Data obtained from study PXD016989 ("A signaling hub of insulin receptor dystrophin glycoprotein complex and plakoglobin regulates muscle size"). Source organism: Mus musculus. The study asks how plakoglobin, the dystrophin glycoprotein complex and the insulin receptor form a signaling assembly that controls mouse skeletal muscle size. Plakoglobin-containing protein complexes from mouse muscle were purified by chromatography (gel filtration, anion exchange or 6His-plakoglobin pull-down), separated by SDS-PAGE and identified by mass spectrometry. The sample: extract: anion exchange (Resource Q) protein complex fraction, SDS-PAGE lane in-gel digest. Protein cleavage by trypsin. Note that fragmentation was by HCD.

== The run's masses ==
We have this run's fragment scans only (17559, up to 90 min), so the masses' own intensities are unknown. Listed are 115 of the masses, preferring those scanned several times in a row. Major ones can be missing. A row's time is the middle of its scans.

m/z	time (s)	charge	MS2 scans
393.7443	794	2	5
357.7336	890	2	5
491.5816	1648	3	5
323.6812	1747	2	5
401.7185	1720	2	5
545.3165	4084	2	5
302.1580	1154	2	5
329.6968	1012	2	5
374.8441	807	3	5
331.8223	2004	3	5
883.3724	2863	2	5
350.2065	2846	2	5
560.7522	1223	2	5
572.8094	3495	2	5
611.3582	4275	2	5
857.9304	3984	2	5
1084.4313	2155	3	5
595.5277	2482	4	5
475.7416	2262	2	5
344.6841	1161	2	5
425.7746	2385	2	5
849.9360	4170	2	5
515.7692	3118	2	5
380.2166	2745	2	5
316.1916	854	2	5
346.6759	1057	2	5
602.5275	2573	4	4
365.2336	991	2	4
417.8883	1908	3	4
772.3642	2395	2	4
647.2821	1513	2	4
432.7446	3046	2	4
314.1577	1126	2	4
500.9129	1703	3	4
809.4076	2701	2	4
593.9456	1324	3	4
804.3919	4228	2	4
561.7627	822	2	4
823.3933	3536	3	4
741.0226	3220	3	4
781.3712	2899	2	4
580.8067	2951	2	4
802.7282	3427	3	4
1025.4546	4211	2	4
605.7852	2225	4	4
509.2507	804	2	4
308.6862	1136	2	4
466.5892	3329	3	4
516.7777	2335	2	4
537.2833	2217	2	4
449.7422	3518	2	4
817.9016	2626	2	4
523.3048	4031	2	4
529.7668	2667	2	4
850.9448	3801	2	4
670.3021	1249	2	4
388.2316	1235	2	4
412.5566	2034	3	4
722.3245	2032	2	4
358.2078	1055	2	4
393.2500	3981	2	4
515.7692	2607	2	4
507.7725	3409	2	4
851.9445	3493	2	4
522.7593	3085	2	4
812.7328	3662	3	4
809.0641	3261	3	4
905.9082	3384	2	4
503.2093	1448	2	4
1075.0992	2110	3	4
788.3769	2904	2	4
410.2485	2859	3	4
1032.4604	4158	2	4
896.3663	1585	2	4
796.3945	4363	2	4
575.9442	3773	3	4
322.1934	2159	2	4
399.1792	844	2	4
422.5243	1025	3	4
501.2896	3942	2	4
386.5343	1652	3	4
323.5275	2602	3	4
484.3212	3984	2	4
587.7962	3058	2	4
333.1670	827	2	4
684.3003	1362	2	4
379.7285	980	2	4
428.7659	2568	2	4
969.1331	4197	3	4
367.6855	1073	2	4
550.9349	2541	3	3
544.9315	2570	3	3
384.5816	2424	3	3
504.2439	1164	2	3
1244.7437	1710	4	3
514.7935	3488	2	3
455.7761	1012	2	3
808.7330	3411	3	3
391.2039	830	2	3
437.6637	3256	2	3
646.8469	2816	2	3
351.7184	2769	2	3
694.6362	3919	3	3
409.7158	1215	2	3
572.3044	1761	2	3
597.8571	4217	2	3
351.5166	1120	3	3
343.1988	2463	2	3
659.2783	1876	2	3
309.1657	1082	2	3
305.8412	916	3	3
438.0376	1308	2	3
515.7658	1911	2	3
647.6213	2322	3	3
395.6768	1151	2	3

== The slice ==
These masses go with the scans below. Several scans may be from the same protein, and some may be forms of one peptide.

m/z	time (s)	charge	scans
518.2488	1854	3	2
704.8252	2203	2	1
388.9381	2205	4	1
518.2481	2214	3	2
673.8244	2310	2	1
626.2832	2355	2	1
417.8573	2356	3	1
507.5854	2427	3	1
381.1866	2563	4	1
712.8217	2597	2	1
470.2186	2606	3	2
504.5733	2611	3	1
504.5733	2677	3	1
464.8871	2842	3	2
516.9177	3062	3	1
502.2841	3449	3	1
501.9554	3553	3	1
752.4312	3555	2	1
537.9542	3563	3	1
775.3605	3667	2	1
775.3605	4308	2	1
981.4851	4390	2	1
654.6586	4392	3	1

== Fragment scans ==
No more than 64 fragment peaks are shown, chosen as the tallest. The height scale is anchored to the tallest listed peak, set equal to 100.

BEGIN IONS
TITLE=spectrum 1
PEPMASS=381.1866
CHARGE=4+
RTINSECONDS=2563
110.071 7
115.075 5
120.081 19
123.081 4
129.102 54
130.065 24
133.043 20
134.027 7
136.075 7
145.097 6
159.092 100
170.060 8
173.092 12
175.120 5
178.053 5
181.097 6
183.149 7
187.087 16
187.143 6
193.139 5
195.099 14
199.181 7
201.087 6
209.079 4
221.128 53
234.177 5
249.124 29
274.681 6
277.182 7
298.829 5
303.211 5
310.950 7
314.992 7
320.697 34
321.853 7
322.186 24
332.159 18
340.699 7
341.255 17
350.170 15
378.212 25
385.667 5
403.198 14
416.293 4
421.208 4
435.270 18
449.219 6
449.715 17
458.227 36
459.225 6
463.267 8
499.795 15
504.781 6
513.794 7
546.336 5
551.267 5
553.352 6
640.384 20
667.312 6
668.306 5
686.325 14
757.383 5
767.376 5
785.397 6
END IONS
Proposed peptide: TFTAWC(cam)N(deam)SHLRK - firm
Assignments:
110.071: imm H
120.081: imm F
129.102: y1-H2O
133.043: imm C(cam)
145.097: internal TA-CO
159.092: imm W
173.092: internal TA
221.128: a2
249.124: b2
277.182: y4++
303.211: y2
320.697: y5++
332.159: b3-H2O
350.170: b3
378.212: y6++
403.198: b4-H2O
416.293: y3
421.208: b4
449.219: y7-H2O++
449.715: y7-NH3++
458.227: y7++
551.267: y8++
553.352: y4
640.384: y5

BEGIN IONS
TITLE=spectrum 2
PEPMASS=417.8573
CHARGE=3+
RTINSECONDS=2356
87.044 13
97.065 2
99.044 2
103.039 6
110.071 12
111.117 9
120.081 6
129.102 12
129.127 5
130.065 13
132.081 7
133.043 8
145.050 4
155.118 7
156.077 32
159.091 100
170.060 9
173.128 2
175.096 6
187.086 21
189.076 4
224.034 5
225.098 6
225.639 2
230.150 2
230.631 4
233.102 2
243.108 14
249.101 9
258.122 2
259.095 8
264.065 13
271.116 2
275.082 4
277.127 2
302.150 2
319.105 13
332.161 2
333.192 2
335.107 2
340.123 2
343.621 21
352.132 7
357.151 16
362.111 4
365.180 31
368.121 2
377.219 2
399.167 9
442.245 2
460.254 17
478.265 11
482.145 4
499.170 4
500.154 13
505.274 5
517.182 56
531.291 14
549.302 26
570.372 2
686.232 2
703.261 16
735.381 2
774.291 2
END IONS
Proposed peptide: KTFTAWC(cam)NSH - firm
Assignments:
110.071: imm H
120.081: imm F
133.043: imm C(cam)
156.077: y1
159.091: imm W
225.098: y2-H2O
230.150: b2
230.631: b4-H2O++
243.108: y2
258.122: internal AW
259.095: y4++
275.082: internal C(cam)N
340.123: y3-NH3
343.621: y5-NH3++
352.132: y5++
357.151: y3
362.111: internal C(cam)NS
377.219: b3
460.254: b4-H2O
478.265: b4
499.170: y4-H2O
500.154: y4-NH3
517.182: y4
531.291: b5-H2O
549.302: b5
686.232: y5-NH3
703.261: y5
735.381: b6
774.291: y6

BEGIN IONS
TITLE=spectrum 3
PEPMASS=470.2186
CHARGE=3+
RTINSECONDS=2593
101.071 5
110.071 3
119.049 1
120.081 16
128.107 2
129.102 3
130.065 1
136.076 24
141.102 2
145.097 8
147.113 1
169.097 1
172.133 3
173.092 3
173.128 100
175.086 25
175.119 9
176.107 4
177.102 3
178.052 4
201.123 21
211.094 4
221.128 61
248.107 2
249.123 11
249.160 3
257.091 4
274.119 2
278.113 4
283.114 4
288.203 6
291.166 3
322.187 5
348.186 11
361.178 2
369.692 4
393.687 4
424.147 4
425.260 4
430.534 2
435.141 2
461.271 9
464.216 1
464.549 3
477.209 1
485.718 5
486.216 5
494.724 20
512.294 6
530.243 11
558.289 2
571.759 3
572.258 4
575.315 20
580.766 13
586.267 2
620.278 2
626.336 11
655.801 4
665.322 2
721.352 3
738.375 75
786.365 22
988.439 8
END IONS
Proposed peptide: TFTAW(ox)C(cam)NSHLR - good
Assignments:
110.071: imm H
120.081: imm F
175.119: y1
221.128: a2
249.123: b2
288.203: y2
393.687: y6++
425.260: y3
464.216: p-H2O+++
485.718: y7-H2O++
486.216: y7-H2O++ isotope
494.724: y7++
512.294: y4
530.243: y8++
571.759: y9-H2O++
572.258: y9-NH3++
580.766: y9++
626.336: y5
786.365: y6
988.439: y7

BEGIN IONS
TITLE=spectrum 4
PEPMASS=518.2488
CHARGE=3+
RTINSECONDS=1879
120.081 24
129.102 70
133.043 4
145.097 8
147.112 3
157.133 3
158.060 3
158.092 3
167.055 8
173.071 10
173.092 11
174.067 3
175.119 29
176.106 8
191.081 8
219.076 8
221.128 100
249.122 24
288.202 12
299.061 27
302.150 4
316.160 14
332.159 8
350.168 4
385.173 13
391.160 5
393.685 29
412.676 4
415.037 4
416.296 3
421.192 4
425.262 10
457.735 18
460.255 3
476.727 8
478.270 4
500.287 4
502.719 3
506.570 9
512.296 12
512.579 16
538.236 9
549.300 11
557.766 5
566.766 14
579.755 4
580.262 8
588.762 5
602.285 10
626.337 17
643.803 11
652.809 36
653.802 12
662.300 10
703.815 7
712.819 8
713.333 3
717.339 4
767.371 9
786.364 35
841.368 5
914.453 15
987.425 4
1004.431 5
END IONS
Compared with scan 2, the neutral mass is about 301.17 Da heavier. The peaks in common include scan 2's b4 and b5. Moved by the same mass, divided by the ion's charge: scan 2's y5 to 1004.431 (y7 here), y5++ to 502.719 (y7++ here).
Proposed peptide: KTFTAW(diox)C(cam)NSHLR - good
Assignments:
120.081: imm F
133.043: imm C(cam)
158.092: y1-NH3
175.119: y1
288.202: y2
332.159: internal TFT-H2O
350.168: internal TFT
385.173: y6-NH3++
391.160: internal TAW(diox)
393.685: y6++
425.262: y3
460.255: b4-H2O
478.270: b4
502.719: y7++
512.296: y4
512.579: p-NH3+++
538.236: y8++
549.300: b5
579.755: y9-H2O++
588.762: y9++
626.337: y5
662.300: y10++
703.815: y11-H2O++
712.819: y11++
767.371: b6
786.364: y6
987.425: y7-NH3
1004.431: y7

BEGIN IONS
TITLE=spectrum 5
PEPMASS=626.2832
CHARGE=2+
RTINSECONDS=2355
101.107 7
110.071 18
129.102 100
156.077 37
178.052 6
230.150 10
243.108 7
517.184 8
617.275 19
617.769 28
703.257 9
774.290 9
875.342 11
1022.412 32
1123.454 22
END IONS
Same neutral mass as scan 2, in a different charge state and at about the same time. Recurring here: that scan's b2, y1, y2, y4, y5 and y6.
Proposed peptide: KTFTAWC(cam)NSH - firm
Assignments:
101.107: a1
110.071: imm H
156.077: y1
230.150: b2
243.108: y2
517.184: y4
617.275: p-H2O++
617.769: p-NH3++
703.257: y5
774.290: y6
875.342: y7
1022.412: y8
1123.454: y9

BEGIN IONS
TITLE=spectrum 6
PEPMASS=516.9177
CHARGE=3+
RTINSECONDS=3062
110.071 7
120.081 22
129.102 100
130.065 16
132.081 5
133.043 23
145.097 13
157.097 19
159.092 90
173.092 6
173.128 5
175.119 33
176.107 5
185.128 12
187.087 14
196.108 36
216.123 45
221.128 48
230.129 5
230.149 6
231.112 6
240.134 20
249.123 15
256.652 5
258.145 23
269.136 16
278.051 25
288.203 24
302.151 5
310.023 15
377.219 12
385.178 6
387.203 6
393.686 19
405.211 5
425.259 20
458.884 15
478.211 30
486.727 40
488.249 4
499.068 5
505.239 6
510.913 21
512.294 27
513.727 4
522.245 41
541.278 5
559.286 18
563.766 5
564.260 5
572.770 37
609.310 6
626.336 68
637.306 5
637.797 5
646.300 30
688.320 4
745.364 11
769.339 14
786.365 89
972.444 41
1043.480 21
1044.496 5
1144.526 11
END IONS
Compared with scan 4, this peptide measures about 3.99 Da lighter. Shared peaks include that scan's y1, y2, y3, y4, y5, y6 and y6++.
Proposed peptide: (fo)-KTFTAWC(cam)NSHLR - fair; or KT(fo)FTAWC(cam)NSHLR - speculative
The peaks do not settle the modification site.
Assignments, assuming the first:
110.071: imm H
120.081: imm F
129.102: a1
133.043: imm C(cam)
145.097: internal TA-CO
157.097: b1
159.092: imm W
173.092: internal TA
175.119: y1
221.128: internal TF-CO
230.149: a2
231.112: internal TF-H2O
240.134: b2-H2O
249.123: internal TF
256.652: y4++
258.145: b2
288.203: y2
377.219: a3
385.178: y6-NH3++
387.203: b3-H2O
393.686: y6++
405.211: b3
425.259: y3
478.211: y7-NH3++
486.727: y7++
488.249: b4-H2O
510.913: p-H2O+++
512.294: y4
513.727: y8-NH3++
522.245: y8++
559.286: b5-H2O
563.766: y9-H2O++
564.260: y9-NH3++
572.770: y9++
609.310: y5-NH3
626.336: y5
637.797: y10-NH3++
646.300: y10++
688.320: y11-NH3++
745.364: b6-H2O
769.339: y6-NH3
786.365: y6
972.444: y7
1043.480: y8
1144.526: y9

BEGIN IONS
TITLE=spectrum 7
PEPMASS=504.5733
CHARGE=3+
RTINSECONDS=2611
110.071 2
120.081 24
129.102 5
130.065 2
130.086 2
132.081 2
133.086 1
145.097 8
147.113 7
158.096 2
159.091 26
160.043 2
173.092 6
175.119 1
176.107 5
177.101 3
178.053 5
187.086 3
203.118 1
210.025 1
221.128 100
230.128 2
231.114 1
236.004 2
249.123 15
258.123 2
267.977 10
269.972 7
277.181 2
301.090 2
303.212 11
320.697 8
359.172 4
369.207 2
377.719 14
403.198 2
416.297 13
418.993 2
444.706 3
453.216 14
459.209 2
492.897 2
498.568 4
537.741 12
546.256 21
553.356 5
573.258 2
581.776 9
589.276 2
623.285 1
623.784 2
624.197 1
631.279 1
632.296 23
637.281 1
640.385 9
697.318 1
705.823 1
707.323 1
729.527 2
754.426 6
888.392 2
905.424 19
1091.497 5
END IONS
Against scan 1, the neutral mass is about 10.02 Da lighter. The peaks in common include scan 1's b2, y2, y3, y4, y4++, y5 and y5++. Moved by the same mass, divided by the ion's charge: that scan's y7++ to 453.216, y8++ to 546.256.
Proposed peptide: TFTAWC(triox)NSHLRK - good
Assignments:
110.071: imm H
120.081: imm F
129.102: y1-H2O
130.086: y1-NH3
145.097: internal TA-CO
147.113: y1
159.091: imm W
173.092: internal TA
221.128: a2
230.128: internal AW-CO
231.114: b2-H2O
249.123: b2
258.123: internal AW
277.181: y4++
303.212: y2
320.697: y5++
359.172: internal TAW
369.207: y6-NH3++
377.719: y6++
403.198: b4-H2O
416.297: y3
444.706: y7-NH3++
453.216: y7++
498.568: p-H2O+++
537.741: y8-NH3++
546.256: y8++
553.356: y4
573.258: y9-NH3++
581.776: y9++
589.276: b5-H2O
623.285: y10-H2O++
623.784: y10-NH3++
632.296: y10++
640.385: y5
697.318: y11-NH3++
705.823: y11++
754.426: y6
888.392: y7-NH3
905.424: y7
1091.497: y8

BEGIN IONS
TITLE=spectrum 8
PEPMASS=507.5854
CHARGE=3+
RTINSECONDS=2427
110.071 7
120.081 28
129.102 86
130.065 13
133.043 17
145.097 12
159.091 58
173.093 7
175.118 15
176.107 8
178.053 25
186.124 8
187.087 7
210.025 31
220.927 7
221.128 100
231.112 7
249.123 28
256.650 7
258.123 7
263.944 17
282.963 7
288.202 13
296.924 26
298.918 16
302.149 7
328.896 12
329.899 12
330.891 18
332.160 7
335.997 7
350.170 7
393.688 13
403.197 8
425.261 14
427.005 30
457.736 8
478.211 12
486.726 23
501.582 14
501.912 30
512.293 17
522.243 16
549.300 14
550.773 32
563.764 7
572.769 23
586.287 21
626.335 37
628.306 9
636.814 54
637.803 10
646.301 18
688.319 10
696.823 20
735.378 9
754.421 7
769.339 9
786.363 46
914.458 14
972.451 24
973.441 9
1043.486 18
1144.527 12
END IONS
Against scan 4, this peptide measures about 31.99 Da lighter. Shared peaks include that scan's b5, y1, y2, y3, y4, y5, y6 and y6++. Shifted by that mass, divided by the ion's charge: scan 4's b6 to 735.378, y7 to 972.451, y7++ to 486.726, y8++ to 522.243, y9++ to 572.769.
Proposed peptide: KTFTAWC(cam)NSHLR - firm
Assignments:
110.071: imm H
120.081: imm F
133.043: imm C(cam)
145.097: internal TA-CO
159.091: imm W
173.093: internal TA
175.118: y1
221.128: internal TF-CO
231.112: internal TF-H2O
249.123: internal TF
256.650: y4++
258.123: internal AW
288.202: y2
332.160: internal TFT-H2O
350.170: internal TFT
393.688: y6++
425.261: y3
478.211: y7-NH3++
486.726: y7++
501.582: p-H2O+++
501.912: p-NH3+++
512.293: y4
522.243: y8++
549.300: b5
563.764: y9-H2O++
572.769: y9++
626.335: y5
646.301: y10++
688.319: y11-NH3++
696.823: y11++
735.378: b6
769.339: y6-NH3
786.363: y6
972.451: y7
1043.486: y8
1144.527: y9

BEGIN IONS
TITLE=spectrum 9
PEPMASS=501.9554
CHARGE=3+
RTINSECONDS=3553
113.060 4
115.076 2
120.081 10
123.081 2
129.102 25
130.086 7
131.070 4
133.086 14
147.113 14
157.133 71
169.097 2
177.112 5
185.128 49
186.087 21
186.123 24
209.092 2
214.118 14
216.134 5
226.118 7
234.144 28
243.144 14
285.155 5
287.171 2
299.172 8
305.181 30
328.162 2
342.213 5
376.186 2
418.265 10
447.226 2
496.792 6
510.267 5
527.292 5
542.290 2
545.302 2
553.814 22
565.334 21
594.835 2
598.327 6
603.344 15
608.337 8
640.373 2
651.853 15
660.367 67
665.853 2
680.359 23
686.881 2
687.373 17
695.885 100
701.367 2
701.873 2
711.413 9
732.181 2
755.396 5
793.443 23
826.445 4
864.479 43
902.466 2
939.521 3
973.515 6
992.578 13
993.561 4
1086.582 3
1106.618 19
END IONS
Proposed peptide: IANVNKALDFIASK - firm
Assignments:
120.081: imm F
129.102: y1-H2O
130.086: y1-NH3
147.113: y1
157.133: a2
185.128: b2
186.087: internal AN
186.123: internal NV-CO
214.118: internal NV
216.134: y2-H2O
234.144: y2
243.144: internal NK
285.155: internal ANV
287.171: y3-H2O
299.172: b3
305.181: y3
328.162: internal NVN
342.213: internal VNK
376.186: internal LDF
418.265: y4
447.226: internal ALDF
496.792: y9++
545.302: y10-NH3++
553.814: y10++
565.334: y5
594.835: y11-NH3++
603.344: y11++
640.373: b6
651.853: y12-NH3++
660.367: y12++
680.359: y6
686.881: y13-H2O++
687.373: y13-NH3++
695.885: y13++
711.413: b7
793.443: y7
864.479: y8
939.521: b9
992.578: y9
1086.582: b10
1106.618: y10

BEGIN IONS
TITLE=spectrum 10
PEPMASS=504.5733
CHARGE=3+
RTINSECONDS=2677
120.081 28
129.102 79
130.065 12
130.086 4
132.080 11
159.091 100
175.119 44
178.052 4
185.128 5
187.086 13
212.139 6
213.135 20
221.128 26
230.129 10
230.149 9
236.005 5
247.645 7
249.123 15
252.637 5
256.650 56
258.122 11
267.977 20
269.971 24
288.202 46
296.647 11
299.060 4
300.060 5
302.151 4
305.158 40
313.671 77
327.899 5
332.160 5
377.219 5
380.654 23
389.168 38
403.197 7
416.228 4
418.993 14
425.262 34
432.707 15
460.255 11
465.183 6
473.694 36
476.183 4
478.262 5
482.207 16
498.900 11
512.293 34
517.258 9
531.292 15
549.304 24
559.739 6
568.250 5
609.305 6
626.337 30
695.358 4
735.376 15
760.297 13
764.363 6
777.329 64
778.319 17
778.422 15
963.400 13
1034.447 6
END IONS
Against scan 8, this peptide measures about 9.04 Da lighter. The peaks in common include scan 8's b5, b6, y1, y2, y3, y4, y4++ and y5. Shifted by that mass, divided by the ion's charge: scan 8's y6 to 777.329, y6++ to 389.168, y7 to 963.400, y7++ to 482.207, y8 to 1034.447.
Proposed peptide: KTFTAWC(triox)NSHLR - good
Assignments:
120.081: imm F
159.091: imm W
175.119: y1
212.139: b2-H2O
213.135: y3++
221.128: internal TF-CO
230.129: internal AW-CO
230.149: b2
247.645: y4-H2O++
249.123: internal TF
256.650: y4++
258.122: internal AW
288.202: y2
305.158: y5-NH3++
313.671: y5++
377.219: b3
380.654: y6-NH3++
389.168: y6++
425.262: y3
460.255: b4-H2O
473.694: y7-NH3++
478.262: b4
482.207: y7++
498.900: p-NH3+++
512.293: y4
531.292: b5-H2O
549.304: b5
559.739: y9-NH3++
568.250: y9++
609.305: y5-NH3
626.337: y5
735.376: b6
760.297: y6-NH3
777.329: y6
963.400: y7
1034.447: y8

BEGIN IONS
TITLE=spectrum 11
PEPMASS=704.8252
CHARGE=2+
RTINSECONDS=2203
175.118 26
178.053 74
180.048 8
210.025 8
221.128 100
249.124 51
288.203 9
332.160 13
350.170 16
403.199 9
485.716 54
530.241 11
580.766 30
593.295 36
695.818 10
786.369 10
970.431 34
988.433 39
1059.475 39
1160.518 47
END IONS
Same neutral mass as scan 3, at another charge, but 7 min earlier. Recurring here: that scan's b2, y1, y2, y6, y7, y8++ and y9++.
Proposed peptide: TFTAW(ox)C(cam)NSHLR - fair
Assignments:
175.118: y1
221.128: a2
249.124: b2
288.203: y2
332.160: b3-H2O
350.170: b3
403.199: b4-H2O
485.716: y7-H2O++
530.241: y8++
580.766: y9++
695.818: p-H2O++
786.369: y6
970.431: y7-H2O
988.433: y7
1059.475: y8
1160.518: y9

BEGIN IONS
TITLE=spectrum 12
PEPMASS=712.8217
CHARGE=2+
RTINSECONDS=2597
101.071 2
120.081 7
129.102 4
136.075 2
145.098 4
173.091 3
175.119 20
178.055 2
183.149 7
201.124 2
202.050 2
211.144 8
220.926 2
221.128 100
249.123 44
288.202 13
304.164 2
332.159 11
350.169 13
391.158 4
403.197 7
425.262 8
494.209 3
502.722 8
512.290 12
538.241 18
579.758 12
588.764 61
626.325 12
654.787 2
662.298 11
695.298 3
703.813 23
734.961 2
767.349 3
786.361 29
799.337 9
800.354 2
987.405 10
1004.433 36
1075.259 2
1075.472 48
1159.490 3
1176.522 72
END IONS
Compared with scan 4, the neutral mass is about 128.10 Da lighter. Shared peaks include that scan's y3, y4, y6, y7, y7++, y8++, y9++ and y10++. Shifted by that mass: scan 4's b4 to 350.169 (b3 here).
Proposed peptide: TFTAW(diox)C(cam)NSHLR - good
Assignments:
120.081: imm F
145.098: internal TA-CO
173.091: internal TA
175.119: y1
221.128: a2
249.123: b2
288.202: y2
332.159: b3-H2O
350.169: b3
391.158: internal TAW(diox)
403.197: b4-H2O
425.262: y3
494.209: y7-NH3++
502.722: y7++
512.290: y4
538.241: y8++
579.758: y9-H2O++
588.764: y9++
662.298: y10++
703.813: p-H2O++
786.361: y6
987.405: y7-NH3
1004.433: y7
1075.472: y8
1159.490: y9-NH3
1176.522: y9

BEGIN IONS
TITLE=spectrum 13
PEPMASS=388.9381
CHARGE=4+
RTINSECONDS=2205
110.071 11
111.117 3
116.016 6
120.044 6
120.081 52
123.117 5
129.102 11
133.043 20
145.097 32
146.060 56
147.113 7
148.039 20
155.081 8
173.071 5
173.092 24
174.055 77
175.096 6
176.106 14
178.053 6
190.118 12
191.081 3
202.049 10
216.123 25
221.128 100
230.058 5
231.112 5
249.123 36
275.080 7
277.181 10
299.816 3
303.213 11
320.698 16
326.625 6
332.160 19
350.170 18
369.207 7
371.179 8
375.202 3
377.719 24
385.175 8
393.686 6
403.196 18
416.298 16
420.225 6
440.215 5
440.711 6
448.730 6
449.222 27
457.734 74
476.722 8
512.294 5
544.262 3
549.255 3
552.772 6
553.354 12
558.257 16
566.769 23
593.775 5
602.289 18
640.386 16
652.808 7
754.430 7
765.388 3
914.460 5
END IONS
Relative to scan 12, this peptide measures about 128.09 Da heavier. Recurring here: that scan's b2 and b3. Shifted by that mass: scan 12's y1 to 303.213 (y2 here), y2 to 416.298 (y3 here), y3 to 553.354 (y4 here), y4 to 640.386 (y5 here), y6 to 914.460 (y7 here).
Proposed peptide: TFTAW(diox)C(cam)NSHLRK - good
Assignments:
110.071: imm H
120.081: imm F
129.102: y1-H2O
133.043: imm C(cam)
145.097: internal TA-CO
147.113: y1
155.081: internal TA-H2O
173.092: internal TA
221.128: a2
231.112: b2-H2O
249.123: b2
275.080: internal C(cam)N
277.181: y4++
303.213: y2
320.698: y5++
332.160: b3-H2O
350.170: b3
369.207: y6-NH3++
377.719: y6++
403.196: b4-H2O
416.298: y3
448.730: y7-H2O++
449.222: y7-NH3++
457.734: y7++
553.354: y4
558.257: y8-NH3++
566.769: y8++
593.775: y9-NH3++
602.289: y9++
640.386: y5
652.808: y10++
754.430: y6
914.460: y7

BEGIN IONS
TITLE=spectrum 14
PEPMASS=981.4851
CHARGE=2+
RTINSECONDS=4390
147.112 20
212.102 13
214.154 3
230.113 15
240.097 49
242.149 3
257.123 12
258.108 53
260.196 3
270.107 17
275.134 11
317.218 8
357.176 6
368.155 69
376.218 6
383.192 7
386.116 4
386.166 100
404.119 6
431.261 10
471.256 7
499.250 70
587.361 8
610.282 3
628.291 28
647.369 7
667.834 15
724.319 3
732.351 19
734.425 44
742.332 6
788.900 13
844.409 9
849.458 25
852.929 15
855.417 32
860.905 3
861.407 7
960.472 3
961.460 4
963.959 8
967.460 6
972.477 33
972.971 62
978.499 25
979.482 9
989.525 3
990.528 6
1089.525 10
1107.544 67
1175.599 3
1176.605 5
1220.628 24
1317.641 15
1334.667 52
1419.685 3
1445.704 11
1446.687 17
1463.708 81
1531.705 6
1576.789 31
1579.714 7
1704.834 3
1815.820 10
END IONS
Proposed peptide: (fo)-AGTQIENIEEDFRNGLK - good
Assignments:
147.112: y1
214.154: internal QI-CO
230.113: a3
240.097: b3-H2O
242.149: internal QI
258.108: b3
260.196: y2
317.218: y3
357.176: internal IEN
368.155: b4-H2O
386.166: b4
431.261: y4
471.256: a5
499.250: b5
587.361: y5
610.282: b6-H2O
628.291: b6
667.834: y11++
724.319: b7-H2O
732.351: y12++
734.425: y6
742.332: b7
788.900: y13++
844.409: y14-NH3++
849.458: y7
852.929: y14++
855.417: b8
972.477: p-H2O++
972.971: p-NH3++
978.499: y8
1089.525: y9-H2O
1107.544: y9
1220.628: y10
1317.641: y11-NH3
1334.667: y11
1445.704: y12-H2O
1446.687: y12-NH3
1463.708: y12
1531.705: b13
1576.789: y13

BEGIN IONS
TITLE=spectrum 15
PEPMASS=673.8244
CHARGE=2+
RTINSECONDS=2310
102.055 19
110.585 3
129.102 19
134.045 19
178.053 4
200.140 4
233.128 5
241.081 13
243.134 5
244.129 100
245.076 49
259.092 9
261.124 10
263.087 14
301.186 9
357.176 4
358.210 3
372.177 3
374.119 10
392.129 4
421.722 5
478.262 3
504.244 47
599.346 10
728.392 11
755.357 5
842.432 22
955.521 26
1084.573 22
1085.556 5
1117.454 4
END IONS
Proposed peptide: KAGTQIENIEED - firm
Assignments:
102.055: imm E
134.045: y1
200.140: b2
241.081: internal EE-H2O
243.134: internal IE
245.076: y2-H2O
259.092: internal EE
263.087: y2
357.176: internal IEN
358.210: b4
372.177: internal IEE
374.119: y3-H2O
392.129: y3
421.722: b8++
478.262: b9++
599.346: b6
728.392: b7
842.432: b8
955.521: b9
1084.573: b10

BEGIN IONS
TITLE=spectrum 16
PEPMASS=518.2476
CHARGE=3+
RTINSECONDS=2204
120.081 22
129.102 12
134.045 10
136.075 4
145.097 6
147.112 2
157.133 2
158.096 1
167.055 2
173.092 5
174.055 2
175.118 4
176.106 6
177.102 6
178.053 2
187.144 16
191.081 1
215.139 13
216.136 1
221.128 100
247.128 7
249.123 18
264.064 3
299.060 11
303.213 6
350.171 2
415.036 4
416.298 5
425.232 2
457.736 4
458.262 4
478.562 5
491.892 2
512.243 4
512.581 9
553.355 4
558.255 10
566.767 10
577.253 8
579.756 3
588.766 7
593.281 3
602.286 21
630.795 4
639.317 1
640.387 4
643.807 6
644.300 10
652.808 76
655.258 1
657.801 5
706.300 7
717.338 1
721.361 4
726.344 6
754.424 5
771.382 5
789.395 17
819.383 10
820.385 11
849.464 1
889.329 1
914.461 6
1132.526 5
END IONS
Same neutral mass as scan 13, in a different charge state and at about the same time. Shared peaks include that scan's y4, y5, y6, y7, y7++, y8++, y9++ and y10++.
Proposed peptide: TFTAW(diox)C(cam)NSHLRK - good
Assignments:
120.081: imm F
129.102: y1-H2O
145.097: internal TA-CO
147.112: y1
173.092: internal TA
221.128: a2
249.123: b2
303.213: y2
350.171: b3
416.298: y3
457.736: y7++
512.243: p-H2O+++
553.355: y4
558.255: y8-NH3++
566.767: y8++
593.281: y9-H2O++
602.286: y9++
640.387: y5
643.807: y10-H2O++
644.300: y10-NH3++
652.808: y10++
717.338: y11-H2O++
726.344: y11++
754.424: y6
914.461: y7
1132.526: y8

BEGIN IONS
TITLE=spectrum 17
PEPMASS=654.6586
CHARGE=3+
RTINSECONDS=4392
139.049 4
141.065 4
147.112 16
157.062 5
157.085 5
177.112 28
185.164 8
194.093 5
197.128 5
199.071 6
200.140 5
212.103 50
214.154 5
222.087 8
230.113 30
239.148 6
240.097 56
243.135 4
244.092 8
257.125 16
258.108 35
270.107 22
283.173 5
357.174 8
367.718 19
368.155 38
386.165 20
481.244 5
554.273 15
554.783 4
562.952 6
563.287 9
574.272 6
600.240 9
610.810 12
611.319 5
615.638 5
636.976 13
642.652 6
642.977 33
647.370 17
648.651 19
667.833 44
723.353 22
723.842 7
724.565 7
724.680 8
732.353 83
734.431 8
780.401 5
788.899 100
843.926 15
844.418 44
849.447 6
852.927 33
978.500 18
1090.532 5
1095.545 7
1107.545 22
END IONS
The same neutral mass as scan 14, at another charge and at about the same time. Shared peaks include that scan's y6, y7, y8, y9, y11++, y12++, y13++ and y14++.
Proposed peptide: (fo)-AGTQIENIEEDFRNGLK - good
Assignments:
139.049: b2-H2O
147.112: y1
157.062: b2
230.113: a3
240.097: b3-H2O
243.135: internal IE
244.092: internal EN
258.108: b3
357.174: internal IEN
367.718: y6++
368.155: b4-H2O
386.165: b4
481.244: b5-H2O
554.273: y9++
610.810: y10++
648.651: p-H2O+++
667.833: y11++
723.353: y12-H2O++
723.842: y12-NH3++
732.353: y12++
734.431: y6
788.899: y13++
843.926: y14-H2O++
844.418: y14-NH3++
849.447: y7
852.927: y14++
978.500: y8
1107.545: y9

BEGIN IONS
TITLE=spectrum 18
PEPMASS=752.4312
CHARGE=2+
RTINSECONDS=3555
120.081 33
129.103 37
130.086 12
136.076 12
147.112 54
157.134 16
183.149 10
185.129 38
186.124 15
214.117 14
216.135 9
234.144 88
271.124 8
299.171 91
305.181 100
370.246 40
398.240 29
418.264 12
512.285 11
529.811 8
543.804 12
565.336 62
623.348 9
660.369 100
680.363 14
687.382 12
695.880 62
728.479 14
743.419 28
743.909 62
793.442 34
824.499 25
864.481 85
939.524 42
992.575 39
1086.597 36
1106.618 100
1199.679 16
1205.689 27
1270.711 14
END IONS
The same neutral mass as scan 9, at another charge and at about the same time. Shared peaks include scan 9's y5, y6, y7, y8, y9, y10, y12++ and y13++.
Proposed peptide: IANVNKALDFIASK - firm
Assignments:
120.081: imm F
129.103: y1-H2O
130.086: y1-NH3
147.112: y1
157.134: a2
185.129: b2
186.124: internal NV-CO
214.117: internal NV
216.135: y2-H2O
234.144: y2
299.171: b3
305.181: y3
370.246: a4
398.240: b4
418.264: y4
512.285: b5
543.804: b10++
565.336: y5
623.348: b6-NH3
660.369: y12++
680.363: y6
687.382: y13-NH3++
695.880: y13++
743.419: p-H2O++
743.909: p-NH3++
793.442: y7
824.499: b8
864.481: y8
939.524: b9
992.575: y9
1086.597: b10
1106.618: y10
1199.679: b11
1205.689: y11
1270.711: b12

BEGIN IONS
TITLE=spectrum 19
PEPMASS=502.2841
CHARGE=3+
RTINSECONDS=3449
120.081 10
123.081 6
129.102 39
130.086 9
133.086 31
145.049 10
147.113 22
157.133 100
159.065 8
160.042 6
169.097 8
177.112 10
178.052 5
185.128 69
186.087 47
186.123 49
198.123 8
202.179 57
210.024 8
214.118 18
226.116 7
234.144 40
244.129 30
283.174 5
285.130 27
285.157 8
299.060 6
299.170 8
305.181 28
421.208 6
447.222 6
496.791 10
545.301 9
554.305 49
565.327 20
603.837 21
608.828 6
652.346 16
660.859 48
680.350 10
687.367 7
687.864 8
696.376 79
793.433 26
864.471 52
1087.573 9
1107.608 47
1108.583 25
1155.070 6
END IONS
Relative to scan 18, the neutral mass is about 0.98 Da heavier. Shared peaks include scan 18's b3, y1, y2, y3, y5, y6, y7 and y8. Shifted by that mass, divided by the ion's charge: that scan's b10 to 1087.573, y10 to 1107.608, y12++ to 660.859, y13++ to 696.376.
Proposed peptide: IANVN(deam)KALDFIASK - firm
Assignments:
120.081: imm F
129.102: y1-H2O
130.086: y1-NH3
147.113: y1
157.133: a2
185.128: b2
186.087: internal AN
186.123: internal NV-CO
214.118: internal NV
234.144: y2
244.129: internal N(deam)K
283.174: y5++
285.157: internal ANV
299.170: b3
305.181: y3
447.222: internal ALDF
496.791: y9++
545.301: y10-H2O++
554.305: y10++
565.327: y5
603.837: y11++
652.346: y12-NH3++
660.859: y12++
680.350: y6
687.367: y13-H2O++
687.864: y13-NH3++
696.376: y13++
793.433: y7
864.471: y8
1087.573: b10
1107.608: y10

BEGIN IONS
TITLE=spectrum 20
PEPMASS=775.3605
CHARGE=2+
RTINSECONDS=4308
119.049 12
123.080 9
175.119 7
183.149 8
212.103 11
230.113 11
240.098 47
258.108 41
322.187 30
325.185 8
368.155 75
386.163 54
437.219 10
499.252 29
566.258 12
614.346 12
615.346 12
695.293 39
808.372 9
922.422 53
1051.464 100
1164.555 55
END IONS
Against scan 17, the neutral mass is about 412.25 Da lighter. Shared peaks include that scan's b3 and b4. Shifted by that mass: that scan's y6 to 322.187 (y2 here), y8 to 566.258 (y4 here), y9 to 695.293 (y5 here).
Proposed peptide: (fo)-AGTQIENIEEDFR - good
Assignments:
175.119: y1
230.113: a3
240.098: b3-H2O
258.108: b3
322.187: y2
368.155: b4-H2O
386.163: b4
437.219: y3
499.252: b5
566.258: y4
695.293: y5
808.372: y6
922.422: y7
1051.464: y8
1164.555: y9

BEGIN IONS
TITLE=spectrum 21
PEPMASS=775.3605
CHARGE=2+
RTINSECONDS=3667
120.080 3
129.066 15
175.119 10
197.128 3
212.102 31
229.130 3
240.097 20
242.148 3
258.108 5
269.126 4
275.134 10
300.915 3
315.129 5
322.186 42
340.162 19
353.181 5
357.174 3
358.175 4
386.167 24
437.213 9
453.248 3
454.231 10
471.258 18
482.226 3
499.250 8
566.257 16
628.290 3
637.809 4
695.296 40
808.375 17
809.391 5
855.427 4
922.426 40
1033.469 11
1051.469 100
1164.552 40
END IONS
Same precursor as scan 20, but 11 min earlier. A modification may sit on another residue here, which would move the fragments between the two sites. The peaks in common include that scan's y2, y3, y4, y5, y6, y7, y8 and y9.
Proposed peptide: AGT(fo)QIENIEEDFR - fair; or (fo)-AGTQIENIEEDFR - speculative
The peaks do not settle the modification site.
Assignments, assuming the first:
120.080: imm F
129.066: b2
175.119: y1
240.097: b3-H2O
242.148: internal QI
258.108: b3
315.129: internal GT(fo)Q
322.186: y2
357.174: internal IEN
386.167: b4
437.213: y3
471.258: a5
482.226: b5-NH3
499.250: b5
566.257: y4
628.290: b6
637.809: y10-H2O++
695.296: y5
808.375: y6
855.427: b8
922.426: y7
1051.469: y8
1164.552: y9

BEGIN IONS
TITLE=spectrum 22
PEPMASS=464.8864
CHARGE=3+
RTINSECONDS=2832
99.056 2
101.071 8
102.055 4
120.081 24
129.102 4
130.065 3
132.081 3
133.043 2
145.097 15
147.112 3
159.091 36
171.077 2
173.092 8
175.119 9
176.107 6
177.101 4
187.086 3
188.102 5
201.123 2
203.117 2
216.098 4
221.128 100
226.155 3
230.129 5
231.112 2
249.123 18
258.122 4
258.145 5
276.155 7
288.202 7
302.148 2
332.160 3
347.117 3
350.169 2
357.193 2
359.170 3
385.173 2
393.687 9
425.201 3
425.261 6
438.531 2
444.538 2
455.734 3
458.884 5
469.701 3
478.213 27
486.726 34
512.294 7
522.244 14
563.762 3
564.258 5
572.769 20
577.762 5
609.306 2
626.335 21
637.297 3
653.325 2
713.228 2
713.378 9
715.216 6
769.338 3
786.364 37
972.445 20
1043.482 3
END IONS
Compared with scan 3, the neutral mass is about 16.00 Da lighter. Shared peaks include that scan's b2, y1, y2, y3, y4, y5, y6 and y6++. Moved by the same mass, divided by the ion's charge: that scan's y7 to 972.445, y7++ to 486.726, y8++ to 522.244, y9++ to 572.769.
Proposed peptide: TFTAWC(cam)NSHLR - firm
Assignments:
120.081: imm F
133.043: imm C(cam)
145.097: internal TA-CO
159.091: imm W
173.092: internal TA
175.119: y1
221.128: a2
230.129: internal AW-CO
231.112: b2-H2O
249.123: b2
258.122: internal AW
288.202: y2
332.160: b3-H2O
347.117: internal WC(cam)
350.169: b3
359.170: internal TAW
385.173: y6-NH3++
393.687: y6++
425.261: y3
458.884: p-H2O+++
478.213: y7-NH3++
486.726: y7++
512.294: y4
522.244: y8++
563.762: y9-H2O++
564.258: y9-NH3++
572.769: y9++
609.306: y5-NH3
626.335: y5
637.297: y10-H2O++
769.338: y6-NH3
786.364: y6
972.445: y7
1043.482: y8

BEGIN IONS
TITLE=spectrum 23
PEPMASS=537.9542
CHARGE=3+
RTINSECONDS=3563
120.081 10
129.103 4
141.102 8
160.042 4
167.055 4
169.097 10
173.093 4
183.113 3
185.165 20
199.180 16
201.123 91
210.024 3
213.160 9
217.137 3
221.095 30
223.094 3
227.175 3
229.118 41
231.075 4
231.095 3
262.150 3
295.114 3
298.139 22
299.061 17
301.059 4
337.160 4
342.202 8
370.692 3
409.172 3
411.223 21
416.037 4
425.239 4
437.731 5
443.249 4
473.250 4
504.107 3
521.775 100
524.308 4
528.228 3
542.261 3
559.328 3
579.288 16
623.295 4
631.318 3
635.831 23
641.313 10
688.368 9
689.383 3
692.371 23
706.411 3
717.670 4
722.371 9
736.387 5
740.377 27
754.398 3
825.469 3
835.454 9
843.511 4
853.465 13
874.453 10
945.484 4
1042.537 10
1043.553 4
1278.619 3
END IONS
Proposed peptide: DLLLDPAWEKQQR - firm
Assignments:
141.102: internal PA-CO
169.097: internal PA
199.180: internal LL-CO
201.123: a2
227.175: internal LL
229.118: b2
342.202: b3
437.731: y6++
473.250: y7++
521.775: y8++
559.328: y4
579.288: y9++
635.831: y10++
688.368: y5
692.371: y11++
874.453: y6
945.484: y7
1042.537: y8

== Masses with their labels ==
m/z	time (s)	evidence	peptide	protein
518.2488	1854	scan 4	KTFTAW(diox)C(cam)NSHLR	Actn3 (or a close relative)
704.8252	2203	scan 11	TFTAW(ox)C(cam)NSHLR (uncertain)	Actn3 (or a close relative), if the peptide is right
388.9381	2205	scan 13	TFTAW(diox)C(cam)NSHLRK	Actn3 (or a close relative)
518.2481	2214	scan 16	TFTAW(diox)C(cam)NSHLRK	Actn3 (or a close relative)
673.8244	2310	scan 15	KAGTQIENIEED	Actn3 (or a close relative)
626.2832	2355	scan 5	KTFTAWC(cam)NSH	Actn3 (or a close relative)
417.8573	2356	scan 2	KTFTAWC(cam)NSH	Actn3 (or a close relative)
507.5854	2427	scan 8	KTFTAWC(cam)NSHLR	Actn3 (or a close relative)
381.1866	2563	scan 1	TFTAWC(cam)N(deam)SHLRK	Actn3 (or a close relative)
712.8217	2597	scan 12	TFTAW(diox)C(cam)NSHLR	Actn3 (or a close relative)
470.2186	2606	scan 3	TFTAW(ox)C(cam)NSHLR	Actn3 (or a close relative)
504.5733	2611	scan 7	TFTAWC(triox)NSHLRK	Actn3 (or a close relative)
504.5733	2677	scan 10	KTFTAWC(triox)NSHLR	Actn3 (or a close relative)
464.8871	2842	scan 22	TFTAWC(cam)NSHLR	Actn3 (or a close relative)
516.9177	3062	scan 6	(fo)-KTFTAWC(cam)NSHLR (site uncertain)	Actn3 (or a close relative)
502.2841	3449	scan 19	IANVN(deam)KALDFIASK	Actn3
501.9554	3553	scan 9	IANVNKALDFIASK	Actn3
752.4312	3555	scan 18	IANVNKALDFIASK	Actn3
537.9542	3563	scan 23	DLLLDPAWEKQQR	Actn3 (or a close relative)
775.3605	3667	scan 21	AGT(fo)QIENIEEDFR (site uncertain)	Actn3 (or a close relative)
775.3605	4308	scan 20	(fo)-AGTQIENIEEDFR	Actn3 (or a close relative)
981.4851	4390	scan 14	(fo)-AGTQIENIEEDFRNGLK	Actn3 (or a close relative)
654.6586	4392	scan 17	(fo)-AGTQIENIEEDFRNGLK	Actn3 (or a close relative)

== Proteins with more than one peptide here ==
- Scans 1, 2, 3, 4, 5, 6, 7, 8, 9, 10, 12, 13, 14, 15, 16, 17, 18, 19, 20, 21, 22 and 23: 9 peptides of Alpha-actinin-3 (Actn3, O88990). These scans cover residues 35-77 and 103-116 of its 900 residues. 8 of the peptides could also come from a close relative. Scan 11 may belong here too.